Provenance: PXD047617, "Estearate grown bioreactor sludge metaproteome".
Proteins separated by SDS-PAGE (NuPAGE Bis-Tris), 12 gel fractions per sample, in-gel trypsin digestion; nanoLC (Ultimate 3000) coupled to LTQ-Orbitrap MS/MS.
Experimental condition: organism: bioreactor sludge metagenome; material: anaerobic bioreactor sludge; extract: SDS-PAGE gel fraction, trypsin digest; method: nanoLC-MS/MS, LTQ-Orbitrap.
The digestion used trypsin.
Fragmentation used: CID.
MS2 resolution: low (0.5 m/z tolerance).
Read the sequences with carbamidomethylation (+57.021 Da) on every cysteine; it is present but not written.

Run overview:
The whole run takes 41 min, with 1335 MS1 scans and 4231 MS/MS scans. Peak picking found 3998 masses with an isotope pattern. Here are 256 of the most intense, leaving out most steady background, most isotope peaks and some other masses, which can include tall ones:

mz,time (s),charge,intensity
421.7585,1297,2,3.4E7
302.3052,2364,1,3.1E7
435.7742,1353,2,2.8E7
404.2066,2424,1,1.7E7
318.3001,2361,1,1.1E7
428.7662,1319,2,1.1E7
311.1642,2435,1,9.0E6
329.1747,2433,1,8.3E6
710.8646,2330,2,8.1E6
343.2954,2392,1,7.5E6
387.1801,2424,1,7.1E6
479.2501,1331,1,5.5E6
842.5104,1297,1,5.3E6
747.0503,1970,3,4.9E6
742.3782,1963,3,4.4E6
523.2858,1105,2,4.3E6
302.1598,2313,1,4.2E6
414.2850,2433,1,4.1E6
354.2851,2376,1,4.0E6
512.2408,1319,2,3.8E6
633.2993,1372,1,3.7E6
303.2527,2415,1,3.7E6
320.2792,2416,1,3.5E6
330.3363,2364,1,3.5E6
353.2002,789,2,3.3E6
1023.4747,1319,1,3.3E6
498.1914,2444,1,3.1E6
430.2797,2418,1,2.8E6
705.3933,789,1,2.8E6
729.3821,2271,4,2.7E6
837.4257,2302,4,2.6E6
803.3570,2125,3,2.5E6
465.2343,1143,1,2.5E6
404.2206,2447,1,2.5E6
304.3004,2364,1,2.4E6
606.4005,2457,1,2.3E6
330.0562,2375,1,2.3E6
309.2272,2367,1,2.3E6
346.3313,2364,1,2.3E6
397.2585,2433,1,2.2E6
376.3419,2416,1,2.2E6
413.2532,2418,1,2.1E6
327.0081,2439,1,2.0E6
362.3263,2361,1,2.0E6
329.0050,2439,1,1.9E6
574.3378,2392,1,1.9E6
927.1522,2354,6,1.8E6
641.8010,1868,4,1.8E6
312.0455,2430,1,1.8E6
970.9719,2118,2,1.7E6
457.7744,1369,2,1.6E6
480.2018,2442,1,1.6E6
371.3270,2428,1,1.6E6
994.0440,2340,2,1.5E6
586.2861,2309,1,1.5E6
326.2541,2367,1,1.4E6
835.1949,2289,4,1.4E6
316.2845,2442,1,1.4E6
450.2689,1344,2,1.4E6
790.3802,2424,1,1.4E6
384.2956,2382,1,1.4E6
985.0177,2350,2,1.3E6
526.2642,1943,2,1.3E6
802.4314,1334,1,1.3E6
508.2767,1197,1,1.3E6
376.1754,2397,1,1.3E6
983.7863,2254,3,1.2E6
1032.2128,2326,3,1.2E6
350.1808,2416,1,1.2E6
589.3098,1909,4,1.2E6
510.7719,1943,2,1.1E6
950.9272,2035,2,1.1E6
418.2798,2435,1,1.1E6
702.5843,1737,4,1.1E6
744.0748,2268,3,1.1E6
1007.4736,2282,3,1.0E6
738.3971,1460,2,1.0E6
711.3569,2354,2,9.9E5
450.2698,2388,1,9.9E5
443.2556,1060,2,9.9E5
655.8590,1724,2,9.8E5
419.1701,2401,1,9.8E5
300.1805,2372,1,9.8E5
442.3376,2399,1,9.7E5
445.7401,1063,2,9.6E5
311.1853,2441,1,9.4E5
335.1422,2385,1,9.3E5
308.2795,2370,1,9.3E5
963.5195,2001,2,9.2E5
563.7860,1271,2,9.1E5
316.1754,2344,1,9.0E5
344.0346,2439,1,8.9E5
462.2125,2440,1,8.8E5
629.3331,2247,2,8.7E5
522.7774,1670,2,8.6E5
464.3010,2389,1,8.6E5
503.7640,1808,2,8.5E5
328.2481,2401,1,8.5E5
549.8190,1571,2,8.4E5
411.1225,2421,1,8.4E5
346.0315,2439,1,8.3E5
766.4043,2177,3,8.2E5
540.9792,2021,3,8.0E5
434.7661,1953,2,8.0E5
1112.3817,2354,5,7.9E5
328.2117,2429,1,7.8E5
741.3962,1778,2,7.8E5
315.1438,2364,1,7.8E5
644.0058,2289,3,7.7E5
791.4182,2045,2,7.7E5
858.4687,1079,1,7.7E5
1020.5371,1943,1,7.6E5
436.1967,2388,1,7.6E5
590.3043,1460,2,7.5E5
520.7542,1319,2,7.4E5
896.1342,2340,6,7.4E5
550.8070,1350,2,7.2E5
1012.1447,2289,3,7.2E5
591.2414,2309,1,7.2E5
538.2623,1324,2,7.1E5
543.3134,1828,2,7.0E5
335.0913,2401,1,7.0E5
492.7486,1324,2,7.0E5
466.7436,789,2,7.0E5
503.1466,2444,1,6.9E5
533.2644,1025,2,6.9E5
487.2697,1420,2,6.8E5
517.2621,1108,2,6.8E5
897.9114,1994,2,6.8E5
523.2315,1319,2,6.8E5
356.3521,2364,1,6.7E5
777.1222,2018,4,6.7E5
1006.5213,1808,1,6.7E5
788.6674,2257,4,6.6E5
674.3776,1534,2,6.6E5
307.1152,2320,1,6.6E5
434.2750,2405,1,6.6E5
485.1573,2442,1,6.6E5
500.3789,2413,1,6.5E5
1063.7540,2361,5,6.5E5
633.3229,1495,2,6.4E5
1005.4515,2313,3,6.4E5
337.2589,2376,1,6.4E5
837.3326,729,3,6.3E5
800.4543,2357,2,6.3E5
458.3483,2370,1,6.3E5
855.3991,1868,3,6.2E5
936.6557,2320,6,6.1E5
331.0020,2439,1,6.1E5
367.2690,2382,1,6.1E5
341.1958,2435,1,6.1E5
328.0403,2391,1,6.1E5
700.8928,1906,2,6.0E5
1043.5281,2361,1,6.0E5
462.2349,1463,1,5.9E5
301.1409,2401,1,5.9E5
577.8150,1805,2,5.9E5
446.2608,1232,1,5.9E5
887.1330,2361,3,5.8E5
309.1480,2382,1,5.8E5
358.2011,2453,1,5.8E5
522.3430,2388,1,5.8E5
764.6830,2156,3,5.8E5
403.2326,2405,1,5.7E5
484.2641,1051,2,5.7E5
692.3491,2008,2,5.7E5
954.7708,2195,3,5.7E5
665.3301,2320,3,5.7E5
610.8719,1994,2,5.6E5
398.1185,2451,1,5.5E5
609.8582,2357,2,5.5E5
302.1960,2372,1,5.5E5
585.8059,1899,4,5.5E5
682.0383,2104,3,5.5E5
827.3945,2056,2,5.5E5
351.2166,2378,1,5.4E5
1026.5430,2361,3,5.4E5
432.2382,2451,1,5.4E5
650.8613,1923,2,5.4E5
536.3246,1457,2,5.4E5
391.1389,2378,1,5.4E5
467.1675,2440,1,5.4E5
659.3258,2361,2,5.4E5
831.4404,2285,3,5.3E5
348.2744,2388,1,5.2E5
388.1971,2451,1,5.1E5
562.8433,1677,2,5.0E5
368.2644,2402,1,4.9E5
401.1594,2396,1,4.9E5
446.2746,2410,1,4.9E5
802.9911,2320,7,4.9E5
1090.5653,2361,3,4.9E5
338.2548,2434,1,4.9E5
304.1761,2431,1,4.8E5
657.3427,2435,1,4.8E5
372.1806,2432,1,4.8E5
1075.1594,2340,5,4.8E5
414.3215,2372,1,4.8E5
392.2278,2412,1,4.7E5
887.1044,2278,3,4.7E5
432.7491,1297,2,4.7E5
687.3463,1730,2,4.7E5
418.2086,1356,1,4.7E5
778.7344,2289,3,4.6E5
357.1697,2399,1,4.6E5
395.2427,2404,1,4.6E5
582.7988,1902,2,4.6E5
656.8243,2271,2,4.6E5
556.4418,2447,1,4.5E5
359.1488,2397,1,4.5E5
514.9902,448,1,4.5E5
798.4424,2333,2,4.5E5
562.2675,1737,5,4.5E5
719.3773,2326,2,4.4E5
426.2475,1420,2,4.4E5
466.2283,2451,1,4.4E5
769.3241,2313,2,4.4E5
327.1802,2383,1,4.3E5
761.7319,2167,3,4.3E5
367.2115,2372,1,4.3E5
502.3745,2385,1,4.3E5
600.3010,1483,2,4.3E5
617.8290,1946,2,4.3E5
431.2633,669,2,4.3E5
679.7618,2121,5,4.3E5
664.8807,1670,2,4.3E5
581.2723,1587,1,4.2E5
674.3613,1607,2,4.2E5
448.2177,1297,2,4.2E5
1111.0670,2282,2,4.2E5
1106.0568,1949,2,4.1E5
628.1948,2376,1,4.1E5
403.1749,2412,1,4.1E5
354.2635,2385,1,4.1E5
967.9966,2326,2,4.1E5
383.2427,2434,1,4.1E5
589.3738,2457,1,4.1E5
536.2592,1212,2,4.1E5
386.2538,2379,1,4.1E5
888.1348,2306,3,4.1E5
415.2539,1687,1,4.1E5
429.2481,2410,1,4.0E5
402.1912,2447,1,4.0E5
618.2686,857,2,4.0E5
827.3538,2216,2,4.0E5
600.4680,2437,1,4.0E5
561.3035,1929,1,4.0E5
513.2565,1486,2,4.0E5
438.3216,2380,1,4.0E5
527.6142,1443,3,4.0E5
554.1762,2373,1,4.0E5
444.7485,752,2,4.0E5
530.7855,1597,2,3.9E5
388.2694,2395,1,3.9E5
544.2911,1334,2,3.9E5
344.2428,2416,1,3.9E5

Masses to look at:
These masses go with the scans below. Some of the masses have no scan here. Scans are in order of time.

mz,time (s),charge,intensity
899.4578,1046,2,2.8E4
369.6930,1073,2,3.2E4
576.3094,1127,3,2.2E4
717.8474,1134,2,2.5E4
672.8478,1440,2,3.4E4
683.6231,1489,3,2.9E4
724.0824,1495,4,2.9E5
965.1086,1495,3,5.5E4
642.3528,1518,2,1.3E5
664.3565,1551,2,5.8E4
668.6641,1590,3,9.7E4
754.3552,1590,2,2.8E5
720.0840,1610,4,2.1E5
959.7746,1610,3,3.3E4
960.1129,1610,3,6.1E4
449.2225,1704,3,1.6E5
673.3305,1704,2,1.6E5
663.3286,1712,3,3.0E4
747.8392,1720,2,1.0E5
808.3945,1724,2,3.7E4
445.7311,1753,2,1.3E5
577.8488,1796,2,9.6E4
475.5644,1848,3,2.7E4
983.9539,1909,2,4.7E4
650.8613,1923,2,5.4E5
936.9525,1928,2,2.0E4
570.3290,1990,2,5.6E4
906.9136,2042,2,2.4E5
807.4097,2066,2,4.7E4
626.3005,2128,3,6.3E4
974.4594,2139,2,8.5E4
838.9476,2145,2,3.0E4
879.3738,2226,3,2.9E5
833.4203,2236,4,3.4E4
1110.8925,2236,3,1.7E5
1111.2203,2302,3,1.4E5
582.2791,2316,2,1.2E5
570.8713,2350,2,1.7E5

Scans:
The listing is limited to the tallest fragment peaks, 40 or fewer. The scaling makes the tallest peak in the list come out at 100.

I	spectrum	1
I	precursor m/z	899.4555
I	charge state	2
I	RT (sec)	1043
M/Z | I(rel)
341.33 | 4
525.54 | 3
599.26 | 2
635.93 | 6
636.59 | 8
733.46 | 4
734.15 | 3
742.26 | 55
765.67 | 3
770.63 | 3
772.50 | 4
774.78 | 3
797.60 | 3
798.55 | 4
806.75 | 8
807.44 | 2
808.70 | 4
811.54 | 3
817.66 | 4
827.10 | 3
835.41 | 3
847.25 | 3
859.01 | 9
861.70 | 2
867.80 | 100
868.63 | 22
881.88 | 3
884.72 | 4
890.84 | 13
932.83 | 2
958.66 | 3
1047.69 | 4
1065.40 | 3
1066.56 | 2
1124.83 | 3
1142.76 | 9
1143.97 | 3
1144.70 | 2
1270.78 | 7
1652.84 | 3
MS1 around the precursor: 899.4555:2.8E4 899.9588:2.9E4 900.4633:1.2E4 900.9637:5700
First choice: SVEPDKPSPQPM[+15.9949]GTAIK - firm
Assignments: {"y6": 636.59, "y7": 733.46, "y8": 861.70, "y9": 958.66, "y11": 1142.76, "y12": 1270.78, "y12++": 635.93, "y14++": 742.26, "y15++": 806.75, "y11-H2O": 1124.83, "y15-H2O++": 797.60, "b10-H2O": 1047.69, "b11-H2O": 1144.70, "p-H2O++": 890.84}

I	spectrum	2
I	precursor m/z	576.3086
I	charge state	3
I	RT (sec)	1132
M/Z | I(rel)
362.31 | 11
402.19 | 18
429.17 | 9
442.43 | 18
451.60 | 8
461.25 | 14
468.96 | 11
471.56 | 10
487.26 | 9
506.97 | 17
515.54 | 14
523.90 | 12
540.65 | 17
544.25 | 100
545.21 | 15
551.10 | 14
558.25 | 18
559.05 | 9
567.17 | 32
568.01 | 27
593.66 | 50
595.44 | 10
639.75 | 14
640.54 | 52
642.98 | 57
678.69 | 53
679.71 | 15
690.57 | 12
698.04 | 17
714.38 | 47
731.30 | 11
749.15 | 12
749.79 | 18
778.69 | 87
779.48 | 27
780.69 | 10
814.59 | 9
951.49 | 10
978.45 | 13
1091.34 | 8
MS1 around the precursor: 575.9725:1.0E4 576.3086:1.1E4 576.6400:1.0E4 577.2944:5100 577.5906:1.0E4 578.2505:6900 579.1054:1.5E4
First choice: VAEAAVVGQPDEVKGEK via the M+1 peak - good; else VAEAAVVGQ[+0.9840]PDEVKGEK - speculative
Assignments (first sequence): {"y4": 461.25, "y8++": 451.60, "y9++": 515.54, "y10++": 544.25, "y11++": 593.66, "y12++": 642.98, "y12+++": 429.17, "y13++": 678.69, "y14++": 714.38, "y15++": 778.69, "b5": 442.43, "b7": 640.54}

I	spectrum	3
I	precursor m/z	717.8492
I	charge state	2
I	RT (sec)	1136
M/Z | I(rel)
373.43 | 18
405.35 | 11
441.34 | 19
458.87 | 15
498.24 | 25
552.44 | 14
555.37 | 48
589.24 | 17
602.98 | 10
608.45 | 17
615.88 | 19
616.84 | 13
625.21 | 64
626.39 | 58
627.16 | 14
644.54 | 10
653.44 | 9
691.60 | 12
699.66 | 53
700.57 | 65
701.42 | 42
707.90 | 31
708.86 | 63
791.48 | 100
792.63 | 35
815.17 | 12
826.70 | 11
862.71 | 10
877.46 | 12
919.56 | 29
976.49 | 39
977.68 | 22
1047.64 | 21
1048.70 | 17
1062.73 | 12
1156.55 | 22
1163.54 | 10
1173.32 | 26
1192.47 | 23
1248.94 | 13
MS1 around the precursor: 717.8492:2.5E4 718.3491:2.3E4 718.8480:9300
First choice: SVGGSAGGAPSAYEPK - good
Assignments: {"y3": 373.43, "y7": 791.48, "y8": 862.71, "y9": 919.56, "y10": 976.49, "y11": 1047.64, "y14++": 625.21, "b9": 644.54, "b13": 1062.73, "b6-H2O": 441.34, "b7-H2O": 498.24, "b8-H2O": 555.37, "p-H2O++": 708.86, "y7 isotope": 792.63, "y10 isotope": 977.68, "y11 isotope": 1048.70}

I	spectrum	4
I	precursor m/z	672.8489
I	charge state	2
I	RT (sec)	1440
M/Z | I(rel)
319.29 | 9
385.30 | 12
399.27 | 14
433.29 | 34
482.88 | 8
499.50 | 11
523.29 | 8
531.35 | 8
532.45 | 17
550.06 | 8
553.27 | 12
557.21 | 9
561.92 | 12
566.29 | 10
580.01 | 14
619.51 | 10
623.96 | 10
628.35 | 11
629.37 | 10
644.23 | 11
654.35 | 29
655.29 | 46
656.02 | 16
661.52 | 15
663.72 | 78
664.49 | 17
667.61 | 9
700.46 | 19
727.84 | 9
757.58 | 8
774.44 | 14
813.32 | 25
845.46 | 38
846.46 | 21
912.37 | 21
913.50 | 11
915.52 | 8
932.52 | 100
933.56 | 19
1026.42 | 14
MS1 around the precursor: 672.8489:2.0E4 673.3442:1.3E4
First choice: DALISAGNAVNSGR - firm
Assignments: {"y3": 319.29, "y4": 433.29, "y5": 532.45, "y8": 774.44, "y9": 845.46, "y10": 932.52, "y11++": 523.29, "y12++": 580.01, "b7": 628.35, "b9": 813.32, "b10": 912.37, "b11": 1026.42, "y10-NH3": 915.52, "b6-H2O": 553.27, "a4": 385.30, "p-H2O++": 663.72, "y9 isotope": 846.46, "b10 isotope": 913.50, "y10 isotope": 933.56}

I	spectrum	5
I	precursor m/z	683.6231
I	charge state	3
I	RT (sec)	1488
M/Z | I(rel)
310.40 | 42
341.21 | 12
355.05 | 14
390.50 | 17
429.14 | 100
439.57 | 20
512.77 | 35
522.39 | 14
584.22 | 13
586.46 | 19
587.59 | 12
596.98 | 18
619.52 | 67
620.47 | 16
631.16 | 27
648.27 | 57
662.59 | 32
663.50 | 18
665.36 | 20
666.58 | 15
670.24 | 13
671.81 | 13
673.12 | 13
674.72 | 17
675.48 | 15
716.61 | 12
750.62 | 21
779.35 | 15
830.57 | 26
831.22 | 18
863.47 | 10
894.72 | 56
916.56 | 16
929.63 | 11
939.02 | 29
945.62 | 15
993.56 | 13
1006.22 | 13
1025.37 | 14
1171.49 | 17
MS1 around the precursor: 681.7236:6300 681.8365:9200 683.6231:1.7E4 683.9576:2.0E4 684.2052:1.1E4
First choice: CTECNQCAFVCPPHIR - good
Assignments: {"y4": 522.39, "y5": 619.52, "y5++": 310.40, "y6": 779.35, "y6++": 390.50, "y14++": 894.72, "y14+++": 596.98, "b5": 665.36, "b8++": 512.77, "b9": 1171.49, "b9++": 586.46, "b5-NH3": 648.27, "y5 isotope": 620.47}

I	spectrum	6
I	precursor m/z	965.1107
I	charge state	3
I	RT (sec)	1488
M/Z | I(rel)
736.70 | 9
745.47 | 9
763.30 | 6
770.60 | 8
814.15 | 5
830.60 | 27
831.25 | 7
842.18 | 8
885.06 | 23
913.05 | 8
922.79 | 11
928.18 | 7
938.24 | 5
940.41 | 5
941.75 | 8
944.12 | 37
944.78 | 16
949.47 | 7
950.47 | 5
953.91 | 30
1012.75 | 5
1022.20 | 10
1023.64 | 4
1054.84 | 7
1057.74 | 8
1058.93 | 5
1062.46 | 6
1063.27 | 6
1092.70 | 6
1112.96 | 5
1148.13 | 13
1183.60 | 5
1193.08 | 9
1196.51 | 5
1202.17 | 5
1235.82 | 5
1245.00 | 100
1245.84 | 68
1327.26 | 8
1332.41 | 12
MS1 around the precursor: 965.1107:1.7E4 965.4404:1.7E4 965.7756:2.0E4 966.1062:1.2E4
First choice: GANYPNYAM[+15.9949]NVGHQGEYAGITSAAHAGR - good
Assignments: {"y10": 940.41, "y17++": 842.18, "y20++": 1022.20, "y21++": 1057.74, "y24++": 1245.00, "y26+++": 922.79, "b20++": 1062.46, "b21++": 1112.96, "b7-NH3": 763.30}

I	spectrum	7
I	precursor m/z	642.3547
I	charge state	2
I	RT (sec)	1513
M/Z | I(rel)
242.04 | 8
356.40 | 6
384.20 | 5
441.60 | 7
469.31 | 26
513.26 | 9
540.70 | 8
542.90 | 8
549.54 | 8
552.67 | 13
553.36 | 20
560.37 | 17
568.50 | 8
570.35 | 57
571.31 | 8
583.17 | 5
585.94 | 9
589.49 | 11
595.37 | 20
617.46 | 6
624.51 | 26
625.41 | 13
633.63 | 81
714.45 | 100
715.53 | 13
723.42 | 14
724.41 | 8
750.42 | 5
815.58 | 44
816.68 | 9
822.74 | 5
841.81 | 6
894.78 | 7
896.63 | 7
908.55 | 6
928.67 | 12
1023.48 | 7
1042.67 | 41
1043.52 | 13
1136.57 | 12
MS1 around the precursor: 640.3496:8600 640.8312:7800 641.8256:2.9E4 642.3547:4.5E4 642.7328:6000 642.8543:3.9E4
First choice: IQNLTPEAIER - firm
Assignments: {"y5": 617.46, "y6": 714.45, "y7": 815.58, "y8": 928.67, "y9": 1042.67, "y10++": 585.94, "b2": 242.04, "b3": 356.40, "b4": 469.31, "b5": 570.35, "b5-NH3": 553.36, "p-H2O++": 633.63, "b5 isotope": 571.31, "y6 isotope": 715.53, "y7 isotope": 816.68, "y9 isotope": 1043.52}

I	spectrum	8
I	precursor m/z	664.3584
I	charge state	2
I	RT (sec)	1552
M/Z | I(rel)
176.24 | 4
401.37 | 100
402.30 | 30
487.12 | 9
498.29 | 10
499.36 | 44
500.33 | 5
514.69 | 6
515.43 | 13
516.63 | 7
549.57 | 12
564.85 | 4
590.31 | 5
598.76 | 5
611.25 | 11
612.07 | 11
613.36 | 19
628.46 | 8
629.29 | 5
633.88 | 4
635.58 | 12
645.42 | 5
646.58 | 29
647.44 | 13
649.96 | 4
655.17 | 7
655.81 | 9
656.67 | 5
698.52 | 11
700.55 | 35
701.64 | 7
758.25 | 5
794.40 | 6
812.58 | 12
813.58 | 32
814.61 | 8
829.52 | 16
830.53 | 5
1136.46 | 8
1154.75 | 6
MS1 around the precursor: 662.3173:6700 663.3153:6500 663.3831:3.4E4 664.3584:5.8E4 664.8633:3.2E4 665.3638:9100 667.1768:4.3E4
First choice: MVANVISNPNIR - good
Assignments: {"y4": 499.36, "y5": 613.36, "y6": 700.55, "y7": 813.58, "y10++": 549.57, "b5": 515.43, "b6": 628.46, "b8": 829.52, "b5-NH3": 498.29, "b7-NH3": 698.52, "b8-NH3": 812.58, "y4 isotope": 500.33, "y6 isotope": 701.64, "y7 isotope": 814.61, "b8 isotope": 830.53}

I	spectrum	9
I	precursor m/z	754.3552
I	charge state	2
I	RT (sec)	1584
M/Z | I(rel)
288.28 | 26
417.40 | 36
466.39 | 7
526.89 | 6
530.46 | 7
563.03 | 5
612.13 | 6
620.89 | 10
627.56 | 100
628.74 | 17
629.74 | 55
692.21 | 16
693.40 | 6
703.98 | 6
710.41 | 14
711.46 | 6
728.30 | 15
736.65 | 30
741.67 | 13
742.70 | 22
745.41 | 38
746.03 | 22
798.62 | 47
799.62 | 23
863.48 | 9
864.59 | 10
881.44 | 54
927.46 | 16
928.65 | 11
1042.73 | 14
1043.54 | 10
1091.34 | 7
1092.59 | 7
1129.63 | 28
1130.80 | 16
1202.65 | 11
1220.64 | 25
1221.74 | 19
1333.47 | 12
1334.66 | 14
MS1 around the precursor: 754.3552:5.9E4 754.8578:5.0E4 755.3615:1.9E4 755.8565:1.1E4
First choice: SYQSDEGNPLELR - firm
Assignments: {"y2": 288.28, "y3": 417.40, "y4": 530.46, "y5": 627.56, "y6": 741.67, "y7": 798.62, "y8": 927.46, "y9": 1042.73, "y10": 1129.63, "y11++": 629.74, "b4": 466.39, "b6": 710.41, "b8": 881.44, "b11": 1220.64, "b6-H2O": 692.21, "b8-H2O": 863.48, "b11-H2O": 1202.65, "p-H2O++": 745.41, "y5 isotope": 628.74, "b6 isotope": 711.46, "y7 isotope": 799.62, "y8 isotope": 928.65, "y9 isotope": 1043.54, "y10 isotope": 1130.80, "b11 isotope": 1221.74}

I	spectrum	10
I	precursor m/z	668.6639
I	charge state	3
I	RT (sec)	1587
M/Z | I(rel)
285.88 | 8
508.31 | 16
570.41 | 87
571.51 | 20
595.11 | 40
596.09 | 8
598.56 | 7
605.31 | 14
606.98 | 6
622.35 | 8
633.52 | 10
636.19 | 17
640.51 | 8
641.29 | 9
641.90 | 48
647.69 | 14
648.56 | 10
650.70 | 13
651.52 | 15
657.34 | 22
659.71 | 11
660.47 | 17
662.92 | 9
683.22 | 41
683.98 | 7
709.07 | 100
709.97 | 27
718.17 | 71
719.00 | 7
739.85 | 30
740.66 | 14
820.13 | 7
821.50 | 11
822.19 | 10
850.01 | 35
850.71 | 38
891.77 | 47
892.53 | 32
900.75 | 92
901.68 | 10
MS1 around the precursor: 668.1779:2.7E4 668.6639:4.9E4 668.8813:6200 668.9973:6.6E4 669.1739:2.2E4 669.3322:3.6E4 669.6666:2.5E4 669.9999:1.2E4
First choice: GM[+15.9949]TGYNPYVHAGGIPLGQR - good
Assignments: {"y5": 570.41, "y5++": 285.88, "y13++": 683.22, "y14++": 739.85, "y15++": 821.50, "y16++": 850.01, "y17++": 900.75, "b6": 640.51, "b14++": 718.17, "b5-H2O": 508.31, "b6-H2O": 622.35, "b14-H2O++": 709.07, "p-H2O+++": 662.92, "y5 isotope": 571.51}

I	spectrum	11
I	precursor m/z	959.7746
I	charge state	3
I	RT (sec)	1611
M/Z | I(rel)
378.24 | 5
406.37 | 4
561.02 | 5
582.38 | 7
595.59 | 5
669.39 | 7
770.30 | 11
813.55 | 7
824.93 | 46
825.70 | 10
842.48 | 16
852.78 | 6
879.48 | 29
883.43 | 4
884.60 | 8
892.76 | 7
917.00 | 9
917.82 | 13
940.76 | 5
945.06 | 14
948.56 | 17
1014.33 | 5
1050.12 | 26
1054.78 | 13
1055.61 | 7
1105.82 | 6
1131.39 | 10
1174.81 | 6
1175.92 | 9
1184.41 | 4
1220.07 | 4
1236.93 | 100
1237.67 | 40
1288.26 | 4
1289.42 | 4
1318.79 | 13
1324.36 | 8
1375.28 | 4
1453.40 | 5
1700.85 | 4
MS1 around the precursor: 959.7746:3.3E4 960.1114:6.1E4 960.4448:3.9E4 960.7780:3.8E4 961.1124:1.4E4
Against scan 6, this peptide measures about 16.01 Da lighter. Moved by the same mass, divided by the ion's charge: that scan's b20++ to 1054.78, y20++ to 1014.33, y24++ to 1236.93.
First choice: GANYPNYAMNVGHQGEYAGITSAAHAGR - firm
Assignments: {"y6": 582.38, "y7": 669.39, "y8": 770.30, "y9": 883.43, "y12": 1174.81, "y16++": 813.55, "y19++": 948.56, "y20++": 1014.33, "y22++": 1131.39, "y24++": 1236.93, "y24+++": 824.93, "y25+++": 879.48, "y26++": 1375.28, "b4": 406.37, "b16++": 852.78, "b20++": 1054.78, "b23++": 1184.41, "b25++": 1288.26, "b23-NH3++": 1175.92, "a4": 378.24}

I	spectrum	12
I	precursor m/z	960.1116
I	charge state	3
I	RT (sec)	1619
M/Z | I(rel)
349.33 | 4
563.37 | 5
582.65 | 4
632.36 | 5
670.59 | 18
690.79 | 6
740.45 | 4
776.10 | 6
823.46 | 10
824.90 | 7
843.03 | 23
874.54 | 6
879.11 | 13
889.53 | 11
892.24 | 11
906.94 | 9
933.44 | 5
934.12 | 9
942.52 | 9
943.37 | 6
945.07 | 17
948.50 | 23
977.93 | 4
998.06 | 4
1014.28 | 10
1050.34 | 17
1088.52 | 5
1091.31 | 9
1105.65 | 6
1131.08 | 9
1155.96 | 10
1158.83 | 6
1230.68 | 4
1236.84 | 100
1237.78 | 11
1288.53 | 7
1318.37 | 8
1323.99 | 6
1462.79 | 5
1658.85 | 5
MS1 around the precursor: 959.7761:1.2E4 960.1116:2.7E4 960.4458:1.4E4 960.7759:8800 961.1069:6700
First choice: GANYPNYAMNVGHQGEYAGITSAAHAGR via the M+1 peak - good
Assignments: {"y19++": 948.50, "y20++": 1014.28, "y22++": 1131.08, "y24++": 1236.84, "y24+++": 824.90, "y25++": 1318.37, "y25+++": 879.11, "b17++": 934.12, "b19++": 998.06, "b25++": 1288.53, "b26++": 1323.99, "y20-H2O+++": 670.59, "a8": 823.46}

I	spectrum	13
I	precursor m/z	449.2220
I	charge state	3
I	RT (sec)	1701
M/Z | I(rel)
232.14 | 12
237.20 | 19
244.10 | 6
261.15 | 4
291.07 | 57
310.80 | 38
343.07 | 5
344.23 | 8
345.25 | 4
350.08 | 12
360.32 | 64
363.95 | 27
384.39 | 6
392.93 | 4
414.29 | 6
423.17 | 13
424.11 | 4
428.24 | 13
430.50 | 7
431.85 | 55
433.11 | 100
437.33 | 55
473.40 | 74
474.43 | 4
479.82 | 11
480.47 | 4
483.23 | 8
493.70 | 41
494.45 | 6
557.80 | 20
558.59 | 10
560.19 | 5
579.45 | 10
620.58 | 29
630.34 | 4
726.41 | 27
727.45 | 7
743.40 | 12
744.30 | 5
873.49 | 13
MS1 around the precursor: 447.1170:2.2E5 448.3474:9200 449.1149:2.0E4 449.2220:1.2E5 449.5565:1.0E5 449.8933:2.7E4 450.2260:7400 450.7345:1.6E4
First choice: DKDGYFFIQGR - firm
Assignments: {"y2": 232.14, "y3": 360.32, "y4": 473.40, "y4++": 237.20, "y5": 620.58, "y5++": 310.80, "y6++": 384.39, "b2": 244.10, "b5": 579.45, "b6": 726.41, "b6++": 363.95, "b7": 873.49, "b7++": 437.33, "b8++": 493.70, "b9++": 557.80, "b7-H2O++": 428.24, "y4 isotope": 474.43, "b6 isotope": 727.45}

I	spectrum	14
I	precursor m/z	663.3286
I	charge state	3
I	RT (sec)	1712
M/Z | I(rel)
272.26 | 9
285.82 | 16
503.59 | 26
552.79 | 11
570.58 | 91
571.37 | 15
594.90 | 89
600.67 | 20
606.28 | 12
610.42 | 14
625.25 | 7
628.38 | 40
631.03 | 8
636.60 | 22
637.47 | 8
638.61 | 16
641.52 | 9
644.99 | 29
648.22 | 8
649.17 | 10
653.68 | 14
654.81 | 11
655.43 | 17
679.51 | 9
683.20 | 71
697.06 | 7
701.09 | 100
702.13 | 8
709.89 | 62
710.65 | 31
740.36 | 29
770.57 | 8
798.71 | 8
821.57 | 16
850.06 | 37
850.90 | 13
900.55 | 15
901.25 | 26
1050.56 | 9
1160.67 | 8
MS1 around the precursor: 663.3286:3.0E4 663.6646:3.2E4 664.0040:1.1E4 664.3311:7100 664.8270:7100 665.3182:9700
Relative to scan 10, this peptide measures about 16.01 Da lighter. Shared peaks include scan 10's y5, y5++, y15++, y16++ and y17++. Moved by the same mass, divided by the ion's charge: scan 10's b14++ to 709.89.
First choice: GMTGYNPYVHAGGIPLGQR - good
Assignments: {"y5": 570.58, "y5++": 285.82, "y7": 740.36, "y10++": 503.59, "y11++": 552.79, "y15++": 821.57, "y16++": 850.06, "y17++": 900.55, "y17+++": 600.67, "b13++": 653.68, "b14++": 709.89, "b6-H2O": 606.28, "y6 or y13++": 683.20}

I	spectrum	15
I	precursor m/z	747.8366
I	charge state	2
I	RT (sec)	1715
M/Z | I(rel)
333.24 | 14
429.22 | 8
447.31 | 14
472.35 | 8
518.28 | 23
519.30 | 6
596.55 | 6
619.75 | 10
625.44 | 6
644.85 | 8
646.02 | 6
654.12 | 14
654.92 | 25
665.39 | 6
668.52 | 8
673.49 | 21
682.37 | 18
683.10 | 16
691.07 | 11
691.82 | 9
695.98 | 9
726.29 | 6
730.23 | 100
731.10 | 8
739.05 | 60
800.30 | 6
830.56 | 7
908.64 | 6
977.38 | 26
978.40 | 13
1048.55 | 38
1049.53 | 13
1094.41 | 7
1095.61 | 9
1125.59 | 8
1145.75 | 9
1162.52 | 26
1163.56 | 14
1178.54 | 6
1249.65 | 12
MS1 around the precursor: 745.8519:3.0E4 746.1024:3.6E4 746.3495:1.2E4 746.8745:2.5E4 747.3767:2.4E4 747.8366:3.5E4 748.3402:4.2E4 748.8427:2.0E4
First choice: DADVADKDFANSGGL - firm
Assignments: {"y4": 333.24, "y5": 447.31, "y6": 518.28, "y7": 665.39, "y9": 908.64, "y13++": 654.92, "b5": 472.35, "b8": 830.56, "b9": 977.38, "b10": 1048.55, "b11": 1162.52, "b12": 1249.65, "b12++": 625.44, "b14++": 682.37, "y5-H2O": 429.22, "b13-H2O++": 644.85, "p-H2O++": 739.05, "y6 isotope": 519.30, "b9 isotope": 978.40, "b10 isotope": 1049.53, "b11 isotope": 1163.56}

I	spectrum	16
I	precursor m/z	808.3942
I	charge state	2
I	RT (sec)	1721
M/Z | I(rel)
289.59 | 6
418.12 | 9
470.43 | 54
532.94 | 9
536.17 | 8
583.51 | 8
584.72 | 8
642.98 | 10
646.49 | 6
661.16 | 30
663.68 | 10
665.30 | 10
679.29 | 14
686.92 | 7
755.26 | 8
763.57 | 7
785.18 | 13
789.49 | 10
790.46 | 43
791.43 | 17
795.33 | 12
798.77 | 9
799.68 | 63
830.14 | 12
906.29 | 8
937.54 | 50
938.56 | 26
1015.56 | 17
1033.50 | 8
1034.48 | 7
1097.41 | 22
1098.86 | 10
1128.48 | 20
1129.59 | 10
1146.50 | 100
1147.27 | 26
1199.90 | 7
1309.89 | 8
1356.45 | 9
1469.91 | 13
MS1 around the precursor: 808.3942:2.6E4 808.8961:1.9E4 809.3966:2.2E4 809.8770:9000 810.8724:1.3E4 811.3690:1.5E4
First choice: CEQTCPQEIPILK - firm
Assignments: {"y4": 470.43, "y5": 583.51, "y8": 937.54, "y9": 1097.41, "b3": 418.12, "b5": 679.29, "b8": 1033.50, "b9": 1146.50, "b11": 1356.45, "b12": 1469.91, "b5-H2O": 661.16, "b8-H2O": 1015.56, "b9-H2O": 1128.48, "p-H2O++": 799.68, "y8 isotope": 938.56, "b8 isotope": 1034.48, "b9-H2O isotope": 1129.59}

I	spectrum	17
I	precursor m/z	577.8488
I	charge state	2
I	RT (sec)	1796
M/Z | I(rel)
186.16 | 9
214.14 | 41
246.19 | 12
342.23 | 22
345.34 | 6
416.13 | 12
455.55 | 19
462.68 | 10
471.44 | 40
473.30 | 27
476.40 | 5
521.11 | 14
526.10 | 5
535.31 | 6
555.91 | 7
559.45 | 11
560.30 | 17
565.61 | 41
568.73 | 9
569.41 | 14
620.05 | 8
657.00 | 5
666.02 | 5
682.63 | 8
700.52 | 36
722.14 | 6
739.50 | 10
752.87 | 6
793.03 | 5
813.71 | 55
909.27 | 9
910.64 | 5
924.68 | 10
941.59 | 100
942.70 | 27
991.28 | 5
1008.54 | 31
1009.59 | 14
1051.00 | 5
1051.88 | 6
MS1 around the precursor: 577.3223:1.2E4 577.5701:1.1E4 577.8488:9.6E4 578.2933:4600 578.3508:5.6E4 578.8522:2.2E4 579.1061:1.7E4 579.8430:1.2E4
First choice: NVQINIGAVVK - firm
Assignments: {"y2": 246.19, "y3": 345.34, "y4": 416.13, "y5": 473.30, "y7": 700.52, "y8": 813.71, "y9": 941.59, "y9++": 471.44, "y10++": 521.11, "b2": 214.14, "b3": 342.23, "b7": 739.50, "b10": 1008.54, "y9-NH3": 924.68, "a2": 186.16, "p-H2O++": 568.73, "y9 isotope": 942.70, "b10 isotope": 1009.59}

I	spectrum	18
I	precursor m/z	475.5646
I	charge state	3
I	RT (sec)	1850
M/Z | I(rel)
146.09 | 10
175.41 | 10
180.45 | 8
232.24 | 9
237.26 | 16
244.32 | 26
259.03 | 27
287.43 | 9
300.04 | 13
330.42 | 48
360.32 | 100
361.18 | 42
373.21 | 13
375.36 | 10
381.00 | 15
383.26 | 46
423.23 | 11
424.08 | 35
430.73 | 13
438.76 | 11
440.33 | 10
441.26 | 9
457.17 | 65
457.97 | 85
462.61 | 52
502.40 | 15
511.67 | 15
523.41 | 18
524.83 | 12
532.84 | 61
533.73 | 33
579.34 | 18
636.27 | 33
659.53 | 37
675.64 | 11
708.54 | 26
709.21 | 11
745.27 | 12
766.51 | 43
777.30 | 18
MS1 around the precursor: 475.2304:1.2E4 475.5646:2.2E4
First choice: DKDGYWWIQGR via the M+1 peak - firm
Assignments: {"y1": 175.41, "y2": 232.24, "y3": 360.32, "y4++": 237.26, "y5": 659.53, "y5++": 330.42, "y6++": 423.23, "b2": 244.32, "b3++": 180.45, "b5": 579.34, "b6++": 383.26, "b8++": 532.84}

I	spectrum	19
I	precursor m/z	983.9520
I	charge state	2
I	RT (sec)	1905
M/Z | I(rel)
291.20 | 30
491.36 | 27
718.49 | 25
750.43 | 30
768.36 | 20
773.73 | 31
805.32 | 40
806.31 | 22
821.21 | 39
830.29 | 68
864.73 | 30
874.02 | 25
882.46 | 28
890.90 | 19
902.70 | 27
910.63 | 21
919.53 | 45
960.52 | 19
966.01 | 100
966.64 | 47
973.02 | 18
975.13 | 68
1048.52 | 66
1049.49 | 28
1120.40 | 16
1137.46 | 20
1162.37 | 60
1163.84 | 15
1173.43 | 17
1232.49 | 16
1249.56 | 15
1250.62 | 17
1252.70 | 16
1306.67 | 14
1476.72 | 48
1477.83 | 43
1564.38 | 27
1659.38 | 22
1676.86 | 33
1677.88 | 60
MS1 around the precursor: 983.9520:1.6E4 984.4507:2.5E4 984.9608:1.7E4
Compared with scan 15, this peptide measures about 472.23 Da heavier. Recurring here: scan 15's b8, b10 and b12. Shifted by that mass, divided by the ion's charge: that scan's y4 to 805.32 (y9 here), y5 to 919.53 (y10 here), y7 to 1137.46 (y12 here), y13++ to 890.90 (y18++ here).
First choice: DADVADKDFANSGGLSISGQ - firm
Assignments: {"y3": 291.20, "y5": 491.36, "y8": 718.49, "y9": 805.32, "y10": 919.53, "y12": 1137.46, "y13": 1252.70, "y18++": 890.90, "b8": 830.29, "b10": 1048.52, "b12": 1249.56, "b13": 1306.67, "b15": 1476.72, "b17": 1676.86, "b9-NH3": 960.52, "b12-NH3": 1232.49, "p-H2O++": 975.13, "y9 isotope": 806.31, "b10 isotope": 1049.49, "b15 isotope": 1477.83}

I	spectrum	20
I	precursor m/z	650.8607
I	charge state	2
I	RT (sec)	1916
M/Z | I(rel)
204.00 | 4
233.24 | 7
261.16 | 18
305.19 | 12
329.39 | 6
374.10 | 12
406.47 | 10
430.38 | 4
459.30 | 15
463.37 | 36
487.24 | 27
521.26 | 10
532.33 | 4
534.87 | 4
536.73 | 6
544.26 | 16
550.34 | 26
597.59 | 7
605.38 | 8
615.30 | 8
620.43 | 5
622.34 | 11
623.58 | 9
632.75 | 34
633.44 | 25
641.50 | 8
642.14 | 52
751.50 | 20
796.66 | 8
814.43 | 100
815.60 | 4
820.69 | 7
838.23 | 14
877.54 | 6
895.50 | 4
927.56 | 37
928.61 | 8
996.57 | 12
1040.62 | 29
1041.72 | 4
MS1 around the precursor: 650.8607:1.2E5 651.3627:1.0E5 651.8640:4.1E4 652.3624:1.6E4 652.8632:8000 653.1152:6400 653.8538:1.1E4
First choice: LFILYTSGTTGK - firm
Assignments: {"y3": 305.19, "y5": 463.37, "y6": 550.34, "y8": 814.43, "y9": 927.56, "y10": 1040.62, "b2": 261.16, "b4": 487.24, "b6": 751.50, "b8": 895.50, "b9": 996.57, "y6-H2O": 532.33, "b8-H2O": 877.54, "a2": 233.24, "a4": 459.30, "a5": 622.34, "b5-NH3 or y7-H2O": 633.44, "p-H2O++": 642.14, "y8 isotope": 815.60, "y9 isotope": 928.61, "y10 isotope": 1041.72}

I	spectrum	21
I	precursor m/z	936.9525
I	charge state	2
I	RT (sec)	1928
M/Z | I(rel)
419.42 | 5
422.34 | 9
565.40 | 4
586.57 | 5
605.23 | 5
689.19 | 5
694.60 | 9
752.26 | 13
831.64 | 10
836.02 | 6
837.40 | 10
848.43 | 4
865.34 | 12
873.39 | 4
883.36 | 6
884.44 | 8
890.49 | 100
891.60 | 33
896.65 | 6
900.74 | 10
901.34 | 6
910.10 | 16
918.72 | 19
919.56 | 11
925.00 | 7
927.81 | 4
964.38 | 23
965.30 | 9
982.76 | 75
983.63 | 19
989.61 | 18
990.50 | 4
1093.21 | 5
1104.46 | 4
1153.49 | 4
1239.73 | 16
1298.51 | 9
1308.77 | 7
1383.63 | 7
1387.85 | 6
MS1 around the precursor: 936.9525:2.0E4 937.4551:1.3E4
First choice: NELYLSYVPQTTGACR via the M+1 peak - good
Assignments: {"y8": 890.49, "y9": 989.61, "y11": 1239.73, "b8": 982.76, "b11": 1308.77, "y8 isotope": 891.60, "b8 isotope": 983.63, "y9 isotope": 990.50}

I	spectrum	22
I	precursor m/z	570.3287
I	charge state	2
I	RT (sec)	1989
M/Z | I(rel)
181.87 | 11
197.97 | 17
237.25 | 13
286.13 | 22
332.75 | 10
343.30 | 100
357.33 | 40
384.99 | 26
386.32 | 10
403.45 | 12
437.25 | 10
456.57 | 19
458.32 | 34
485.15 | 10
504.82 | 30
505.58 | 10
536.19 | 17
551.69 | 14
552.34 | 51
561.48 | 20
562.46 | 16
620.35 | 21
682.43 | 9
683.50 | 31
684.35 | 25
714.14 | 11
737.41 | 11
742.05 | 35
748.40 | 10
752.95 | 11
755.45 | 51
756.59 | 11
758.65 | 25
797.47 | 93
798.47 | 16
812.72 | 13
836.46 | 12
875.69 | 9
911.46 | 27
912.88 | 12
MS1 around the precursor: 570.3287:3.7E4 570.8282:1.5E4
First choice: MPGVAILDPVK - firm
Assignments: {"y3": 343.30, "y4": 458.32, "y7": 755.45, "y9": 911.46, "y10++": 504.82, "b3": 286.13, "b4": 384.99, "b7": 682.43, "b8": 797.47, "y7-H2O": 737.41, "y8-H2O": 836.46, "p-H2O++": 561.48, "y7 isotope": 756.59, "b8 isotope": 798.47}

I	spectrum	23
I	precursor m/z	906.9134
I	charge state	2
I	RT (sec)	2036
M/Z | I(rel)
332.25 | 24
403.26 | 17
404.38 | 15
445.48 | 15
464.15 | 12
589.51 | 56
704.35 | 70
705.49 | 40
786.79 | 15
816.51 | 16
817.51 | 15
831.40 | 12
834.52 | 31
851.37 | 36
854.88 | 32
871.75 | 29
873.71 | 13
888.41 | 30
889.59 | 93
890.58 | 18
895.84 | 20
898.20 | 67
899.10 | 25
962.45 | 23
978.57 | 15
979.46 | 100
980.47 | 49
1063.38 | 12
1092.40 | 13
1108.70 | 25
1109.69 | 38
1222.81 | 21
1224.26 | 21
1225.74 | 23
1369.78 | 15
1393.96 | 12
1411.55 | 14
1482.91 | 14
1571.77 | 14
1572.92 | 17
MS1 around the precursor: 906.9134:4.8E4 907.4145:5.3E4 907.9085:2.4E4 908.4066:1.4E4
First choice: IQDSFNEAGFDWAGQK - firm
Assignments: {"y3": 332.25, "y4": 403.26, "y5": 589.51, "y6": 704.35, "y7": 851.37, "y9": 979.46, "y10": 1108.70, "y11": 1222.81, "y12": 1369.78, "y14": 1571.77, "y14++": 786.79, "b7": 834.52, "b9": 962.45, "b10": 1109.69, "b7-H2O": 816.51, "b8-NH3": 888.41, "b10-NH3": 1092.40, "p-H2O++": 898.20, "y9 isotope": 980.47, "y14 isotope": 1572.92}

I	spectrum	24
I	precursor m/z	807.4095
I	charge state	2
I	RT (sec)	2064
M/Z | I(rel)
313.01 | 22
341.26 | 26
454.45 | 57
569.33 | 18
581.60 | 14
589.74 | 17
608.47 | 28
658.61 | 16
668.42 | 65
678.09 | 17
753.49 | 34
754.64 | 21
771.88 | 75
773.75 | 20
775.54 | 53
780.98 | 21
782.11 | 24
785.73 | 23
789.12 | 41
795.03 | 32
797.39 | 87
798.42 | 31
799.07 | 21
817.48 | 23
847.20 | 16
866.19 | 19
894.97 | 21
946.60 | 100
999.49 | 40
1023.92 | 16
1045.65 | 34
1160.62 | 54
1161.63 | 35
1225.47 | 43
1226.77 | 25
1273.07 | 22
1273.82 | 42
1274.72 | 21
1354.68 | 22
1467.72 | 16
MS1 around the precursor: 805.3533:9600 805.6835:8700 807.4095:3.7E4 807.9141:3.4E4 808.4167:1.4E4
First choice: DPGALDVEPM[+15.9949]AIEIK - firm
Assignments: {"y7": 817.48, "y8": 946.60, "y9": 1045.65, "y10": 1160.62, "y11": 1273.82, "b4": 341.26, "b5": 454.45, "b6": 569.33, "b7": 668.42, "b8": 797.39, "b13": 1354.68, "b14": 1467.72, "y10 isotope": 1161.63, "y11 isotope": 1274.72}

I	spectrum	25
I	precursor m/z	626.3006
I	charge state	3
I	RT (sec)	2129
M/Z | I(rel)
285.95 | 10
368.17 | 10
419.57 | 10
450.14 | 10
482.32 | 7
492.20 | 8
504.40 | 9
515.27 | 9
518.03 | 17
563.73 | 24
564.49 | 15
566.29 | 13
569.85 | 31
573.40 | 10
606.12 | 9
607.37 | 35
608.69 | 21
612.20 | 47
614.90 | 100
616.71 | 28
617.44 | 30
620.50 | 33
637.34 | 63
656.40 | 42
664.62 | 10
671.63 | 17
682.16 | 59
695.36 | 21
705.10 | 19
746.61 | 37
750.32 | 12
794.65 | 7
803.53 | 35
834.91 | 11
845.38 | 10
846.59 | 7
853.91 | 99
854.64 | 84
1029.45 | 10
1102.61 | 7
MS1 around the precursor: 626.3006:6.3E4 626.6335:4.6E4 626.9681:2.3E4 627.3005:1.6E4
First choice: GITNEEAQHFLADFER - firm
Assignments: {"y4": 566.29, "y5": 637.34, "y6": 750.32, "y8++": 518.03, "y10++": 617.44, "y11++": 682.16, "y12++": 746.61, "y13++": 803.53, "y14++": 853.91, "y14+++": 569.85, "y15+++": 607.37, "b5": 515.27, "b12++": 656.40, "y13-H2O++": 794.65, "b4-H2O": 368.17, "b13-H2O++": 705.10, "p-H2O+++": 620.50}

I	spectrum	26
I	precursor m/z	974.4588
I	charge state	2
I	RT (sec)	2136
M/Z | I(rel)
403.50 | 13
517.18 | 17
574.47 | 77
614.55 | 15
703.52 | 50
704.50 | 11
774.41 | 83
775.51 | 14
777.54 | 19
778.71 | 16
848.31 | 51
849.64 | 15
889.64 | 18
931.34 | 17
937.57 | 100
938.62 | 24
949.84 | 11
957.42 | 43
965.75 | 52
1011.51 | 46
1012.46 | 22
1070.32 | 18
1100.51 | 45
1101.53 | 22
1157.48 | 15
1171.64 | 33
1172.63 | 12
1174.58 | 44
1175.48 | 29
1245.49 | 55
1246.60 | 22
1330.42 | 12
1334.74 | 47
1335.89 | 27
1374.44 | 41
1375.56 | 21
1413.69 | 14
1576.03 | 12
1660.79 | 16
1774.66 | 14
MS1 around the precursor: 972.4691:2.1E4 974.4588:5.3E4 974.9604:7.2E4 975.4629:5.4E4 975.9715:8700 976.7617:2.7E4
First choice: AVSDQLYAYYAEGNDLR - firm
Assignments: {"y3": 403.50, "y4": 517.18, "y5": 574.47, "y6": 703.52, "y7": 774.41, "y8": 937.57, "y9": 1100.51, "y10": 1171.64, "y11": 1334.74, "y13": 1576.03, "y15++": 889.64, "b6": 614.55, "b7": 777.54, "b8": 848.31, "b9": 1011.51, "b10": 1174.58, "b11": 1245.49, "b12": 1374.44, "b15": 1660.79, "b10-NH3": 1157.48, "b13-H2O": 1413.69, "p-H2O++": 965.75, "y6 isotope": 704.50, "y7 isotope": 775.51, "y8 isotope": 938.62, "b9 isotope": 1012.46, "y9 isotope": 1101.53, "y10 isotope": 1172.63, "b10 isotope": 1175.48, "b11 isotope": 1246.60, "y11 isotope": 1335.89, "b12 isotope": 1375.56}

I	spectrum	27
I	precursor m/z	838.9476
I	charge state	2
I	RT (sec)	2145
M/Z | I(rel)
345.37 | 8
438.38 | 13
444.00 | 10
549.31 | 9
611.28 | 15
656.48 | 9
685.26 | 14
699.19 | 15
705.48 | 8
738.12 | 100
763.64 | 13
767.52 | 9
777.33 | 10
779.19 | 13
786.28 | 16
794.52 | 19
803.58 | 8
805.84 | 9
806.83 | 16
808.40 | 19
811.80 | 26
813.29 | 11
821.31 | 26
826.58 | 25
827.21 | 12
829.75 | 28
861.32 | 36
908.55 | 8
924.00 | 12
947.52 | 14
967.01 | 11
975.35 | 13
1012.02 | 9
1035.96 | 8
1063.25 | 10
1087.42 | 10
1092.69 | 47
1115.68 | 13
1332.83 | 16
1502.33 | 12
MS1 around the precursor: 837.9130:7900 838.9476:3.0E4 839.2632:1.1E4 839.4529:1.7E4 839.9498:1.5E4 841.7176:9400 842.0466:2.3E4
First choice: TTPADVGYSEVLVAVR - firm
Assignments: {"y3": 345.37, "y6": 656.48, "y10": 1092.69, "y14++": 738.12, "b13": 1332.83, "y7-H2O": 767.52}

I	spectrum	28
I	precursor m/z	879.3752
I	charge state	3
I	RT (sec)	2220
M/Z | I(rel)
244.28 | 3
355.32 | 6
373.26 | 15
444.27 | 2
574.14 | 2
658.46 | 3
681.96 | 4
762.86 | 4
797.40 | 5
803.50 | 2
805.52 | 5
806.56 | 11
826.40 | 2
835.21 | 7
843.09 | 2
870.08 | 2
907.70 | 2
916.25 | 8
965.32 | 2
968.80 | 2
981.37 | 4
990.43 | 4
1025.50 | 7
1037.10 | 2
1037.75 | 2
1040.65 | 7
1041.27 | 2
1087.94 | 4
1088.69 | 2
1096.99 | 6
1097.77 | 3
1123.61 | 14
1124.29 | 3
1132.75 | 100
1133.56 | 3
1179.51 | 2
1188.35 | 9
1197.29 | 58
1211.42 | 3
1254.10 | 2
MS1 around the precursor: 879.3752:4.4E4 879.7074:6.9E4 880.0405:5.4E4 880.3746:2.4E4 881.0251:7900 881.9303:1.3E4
First choice: DGQHSGEDGFDSEYSGYFTLAEPK - good
Assignments: {"y2": 244.28, "y3": 373.26, "y4": 444.27, "y6": 658.46, "y7": 805.52, "y9": 1025.50, "b8": 826.40, "b14++": 762.86, "b15++": 806.56, "b19++": 1040.65, "b20++": 1096.99, "b21++": 1132.75, "b22++": 1197.29, "y3-H2O": 355.32, "b15-H2O++": 797.40, "b21-H2O++": 1123.61, "b22-H2O++ or b22-NH3++": 1188.35}

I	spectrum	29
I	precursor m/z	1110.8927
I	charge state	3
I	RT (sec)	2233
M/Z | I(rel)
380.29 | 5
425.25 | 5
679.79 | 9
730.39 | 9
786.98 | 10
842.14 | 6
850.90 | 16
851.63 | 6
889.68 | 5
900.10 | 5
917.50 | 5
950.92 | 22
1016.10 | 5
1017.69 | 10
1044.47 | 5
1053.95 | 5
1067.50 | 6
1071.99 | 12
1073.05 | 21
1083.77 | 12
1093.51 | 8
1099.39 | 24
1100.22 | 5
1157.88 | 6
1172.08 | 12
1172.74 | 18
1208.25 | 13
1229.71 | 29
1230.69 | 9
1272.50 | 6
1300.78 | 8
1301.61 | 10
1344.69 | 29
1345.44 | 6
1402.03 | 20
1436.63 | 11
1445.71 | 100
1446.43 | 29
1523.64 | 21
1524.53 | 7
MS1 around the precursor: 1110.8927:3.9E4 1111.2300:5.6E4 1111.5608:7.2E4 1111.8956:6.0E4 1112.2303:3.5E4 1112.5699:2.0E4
First choice: NGNGVSDSGEALSGWTVQITKPDQSQVSVLTR - firm
Assignments: {"y8": 889.68, "y9": 1017.69, "y11": 1229.71, "y12++": 679.79, "y13++": 730.39, "y15++": 850.90, "y16++": 900.10, "y17++": 950.92, "y19++": 1071.99, "y21++": 1172.08, "y23++": 1272.50, "y24++": 1300.78, "y25++": 1344.69, "y26++": 1402.03, "y27++": 1445.71, "y29++": 1523.64, "y29+++": 1016.10, "y30+++": 1053.95, "y31+++": 1073.05, "b10": 917.50, "b23++": 1157.88, "b5-NH3": 425.25, "y27-H2O++ or y27-NH3++": 1436.63, "y11 isotope": 1230.69}

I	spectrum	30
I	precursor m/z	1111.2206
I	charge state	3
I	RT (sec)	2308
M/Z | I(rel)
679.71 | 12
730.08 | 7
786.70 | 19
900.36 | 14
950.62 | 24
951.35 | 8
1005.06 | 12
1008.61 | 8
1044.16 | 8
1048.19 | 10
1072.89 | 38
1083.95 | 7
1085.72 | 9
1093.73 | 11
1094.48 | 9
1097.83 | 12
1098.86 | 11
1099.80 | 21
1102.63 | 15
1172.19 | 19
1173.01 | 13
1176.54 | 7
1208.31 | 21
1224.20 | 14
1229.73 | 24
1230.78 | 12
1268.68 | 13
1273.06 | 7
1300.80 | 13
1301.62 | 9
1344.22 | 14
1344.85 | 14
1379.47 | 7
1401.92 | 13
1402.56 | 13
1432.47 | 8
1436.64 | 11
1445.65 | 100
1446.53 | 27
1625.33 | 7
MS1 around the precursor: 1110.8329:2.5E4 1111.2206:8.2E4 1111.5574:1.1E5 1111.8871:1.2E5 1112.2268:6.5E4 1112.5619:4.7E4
First choice: NGN[+0.9840]GVSDSGEALSGWTVQITKPDQSQVSVLTR - speculative; else N[+0.9840]GNGVSDSGEALSGWTVQITKPDQSQVSVLTR - speculative; else NGNGVSDSGEALSGWTVQ[+0.9840]ITKPDQSQVSVLTR - speculative; else NGNGVSDSGEALSGWTVQITKPDQSQ[+0.9840]VSVLTR - speculative
Assignments (first sequence): {"y11": 1229.73, "y12++": 679.71, "y13++": 730.08, "y14++": 786.70, "y17++": 950.62, "y21++": 1172.19, "y24++": 1300.80, "y25++": 1344.22, "y26++": 1401.92, "y27++": 1445.65, "b12": 1102.63, "b15": 1432.47, "b27++": 1379.47, "b10-H2O or y16++": 900.36, "y11 isotope": 1230.78}

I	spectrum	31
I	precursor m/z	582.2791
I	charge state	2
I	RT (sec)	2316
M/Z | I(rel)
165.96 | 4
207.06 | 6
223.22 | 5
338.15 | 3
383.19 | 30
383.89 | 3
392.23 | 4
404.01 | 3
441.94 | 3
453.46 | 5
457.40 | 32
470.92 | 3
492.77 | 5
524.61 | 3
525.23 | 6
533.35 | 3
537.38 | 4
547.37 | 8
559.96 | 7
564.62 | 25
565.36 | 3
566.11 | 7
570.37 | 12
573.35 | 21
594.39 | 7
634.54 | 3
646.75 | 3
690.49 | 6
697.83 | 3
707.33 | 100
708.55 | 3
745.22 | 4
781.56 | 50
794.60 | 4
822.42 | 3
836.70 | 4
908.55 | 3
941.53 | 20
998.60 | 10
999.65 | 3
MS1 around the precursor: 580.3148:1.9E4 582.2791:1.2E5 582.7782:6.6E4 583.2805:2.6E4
First choice: GPNNPGGISFGF - good
Assignments: {"y2": 223.22, "y4": 457.40, "y5": 570.37, "y8": 781.56, "b4": 383.19, "b6": 537.38, "b7": 594.39, "b8": 707.33, "b9": 794.60, "b10": 941.53, "b11": 998.60, "b8-NH3": 690.49, "p-H2O++": 573.35, "b11 isotope": 999.65}

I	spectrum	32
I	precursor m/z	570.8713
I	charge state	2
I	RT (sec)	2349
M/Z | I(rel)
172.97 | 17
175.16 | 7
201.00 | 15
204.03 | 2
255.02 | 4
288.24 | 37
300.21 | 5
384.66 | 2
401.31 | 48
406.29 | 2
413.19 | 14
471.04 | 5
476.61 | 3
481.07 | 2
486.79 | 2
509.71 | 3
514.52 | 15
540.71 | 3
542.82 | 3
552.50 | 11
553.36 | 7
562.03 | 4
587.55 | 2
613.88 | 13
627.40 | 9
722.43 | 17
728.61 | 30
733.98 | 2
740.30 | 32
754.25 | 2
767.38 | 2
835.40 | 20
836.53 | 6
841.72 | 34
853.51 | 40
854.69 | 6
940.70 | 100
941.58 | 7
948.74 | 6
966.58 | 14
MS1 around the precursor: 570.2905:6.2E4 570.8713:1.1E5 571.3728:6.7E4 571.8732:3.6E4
First choice: TVVLDVLLLR - firm
Assignments: {"y1": 175.16, "y2": 288.24, "y3": 401.31, "y4": 514.52, "y6": 728.61, "y7": 841.72, "y8": 940.70, "y8++": 471.04, "b2": 201.00, "b3": 300.21, "b4": 413.19, "b6": 627.40, "b7": 740.30, "b8": 853.51, "b9": 966.58, "b7-H2O": 722.43, "b8-H2O": 835.40, "b9-H2O": 948.74, "a2": 172.97, "p-H2O++": 562.03, "b8-H2O isotope": 836.53, "b8 isotope": 854.69, "y8 isotope": 941.58}

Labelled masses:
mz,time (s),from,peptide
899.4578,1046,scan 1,SVEPDKPSPQPM[+15.9949]GTAIK
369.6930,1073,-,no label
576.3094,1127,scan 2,VAEAAVVGQPDEVKGEK via the M+1 peak
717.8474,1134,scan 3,SVGGSAGGAPSAYEPK
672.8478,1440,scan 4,DALISAGNAVNSGR
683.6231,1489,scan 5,CTECNQCAFVCPPHIR
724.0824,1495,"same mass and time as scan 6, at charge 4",GANYPNYAM[+15.9949]NVGHQGEYAGITSAAHAGR
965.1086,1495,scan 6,GANYPNYAM[+15.9949]NVGHQGEYAGITSAAHAGR
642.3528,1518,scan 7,IQNLTPEAIER
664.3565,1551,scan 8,MVANVISNPNIR
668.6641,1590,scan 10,GM[+15.9949]TGYNPYVHAGGIPLGQR
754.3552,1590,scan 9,SYQSDEGNPLELR
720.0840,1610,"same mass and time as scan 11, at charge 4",GANYPNYAMNVGHQGEYAGITSAAHAGR
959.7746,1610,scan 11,GANYPNYAMNVGHQGEYAGITSAAHAGR
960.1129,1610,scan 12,GANYPNYAMNVGHQGEYAGITSAAHAGR via the M+1 peak
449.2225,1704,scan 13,DKDGYFFIQGR
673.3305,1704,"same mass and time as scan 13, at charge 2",DKDGYFFIQGR
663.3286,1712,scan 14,GMTGYNPYVHAGGIPLGQR
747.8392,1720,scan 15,DADVADKDFANSGGL
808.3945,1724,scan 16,CEQTCPQEIPILK
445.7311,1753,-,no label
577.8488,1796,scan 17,NVQINIGAVVK
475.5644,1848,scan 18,DKDGYWWIQGR via the M+1 peak
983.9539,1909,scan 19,DADVADKDFANSGGLSISGQ
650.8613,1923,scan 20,LFILYTSGTTGK
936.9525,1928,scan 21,NELYLSYVPQTTGACR via the M+1 peak
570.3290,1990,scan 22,MPGVAILDPVK
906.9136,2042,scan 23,IQDSFNEAGFDWAGQK
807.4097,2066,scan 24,DPGALDVEPM[+15.9949]AIEIK
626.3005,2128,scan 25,GITNEEAQHFLADFER
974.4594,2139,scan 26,AVSDQLYAYYAEGNDLR
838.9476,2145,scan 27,TTPADVGYSEVLVAVR
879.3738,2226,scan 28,DGQHSGEDGFDSEYSGYFTLAEPK
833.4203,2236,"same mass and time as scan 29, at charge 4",NGNGVSDSGEALSGWTVQITKPDQSQVSVLTR
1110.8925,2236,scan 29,NGNGVSDSGEALSGWTVQITKPDQSQVSVLTR
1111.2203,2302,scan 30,NGN[+0.9840]GVSDSGEALSGWTVQITKPDQSQVSVLTR (only a guess)
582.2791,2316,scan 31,GPNNPGGISFGF
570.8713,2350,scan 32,TVVLDVLLLR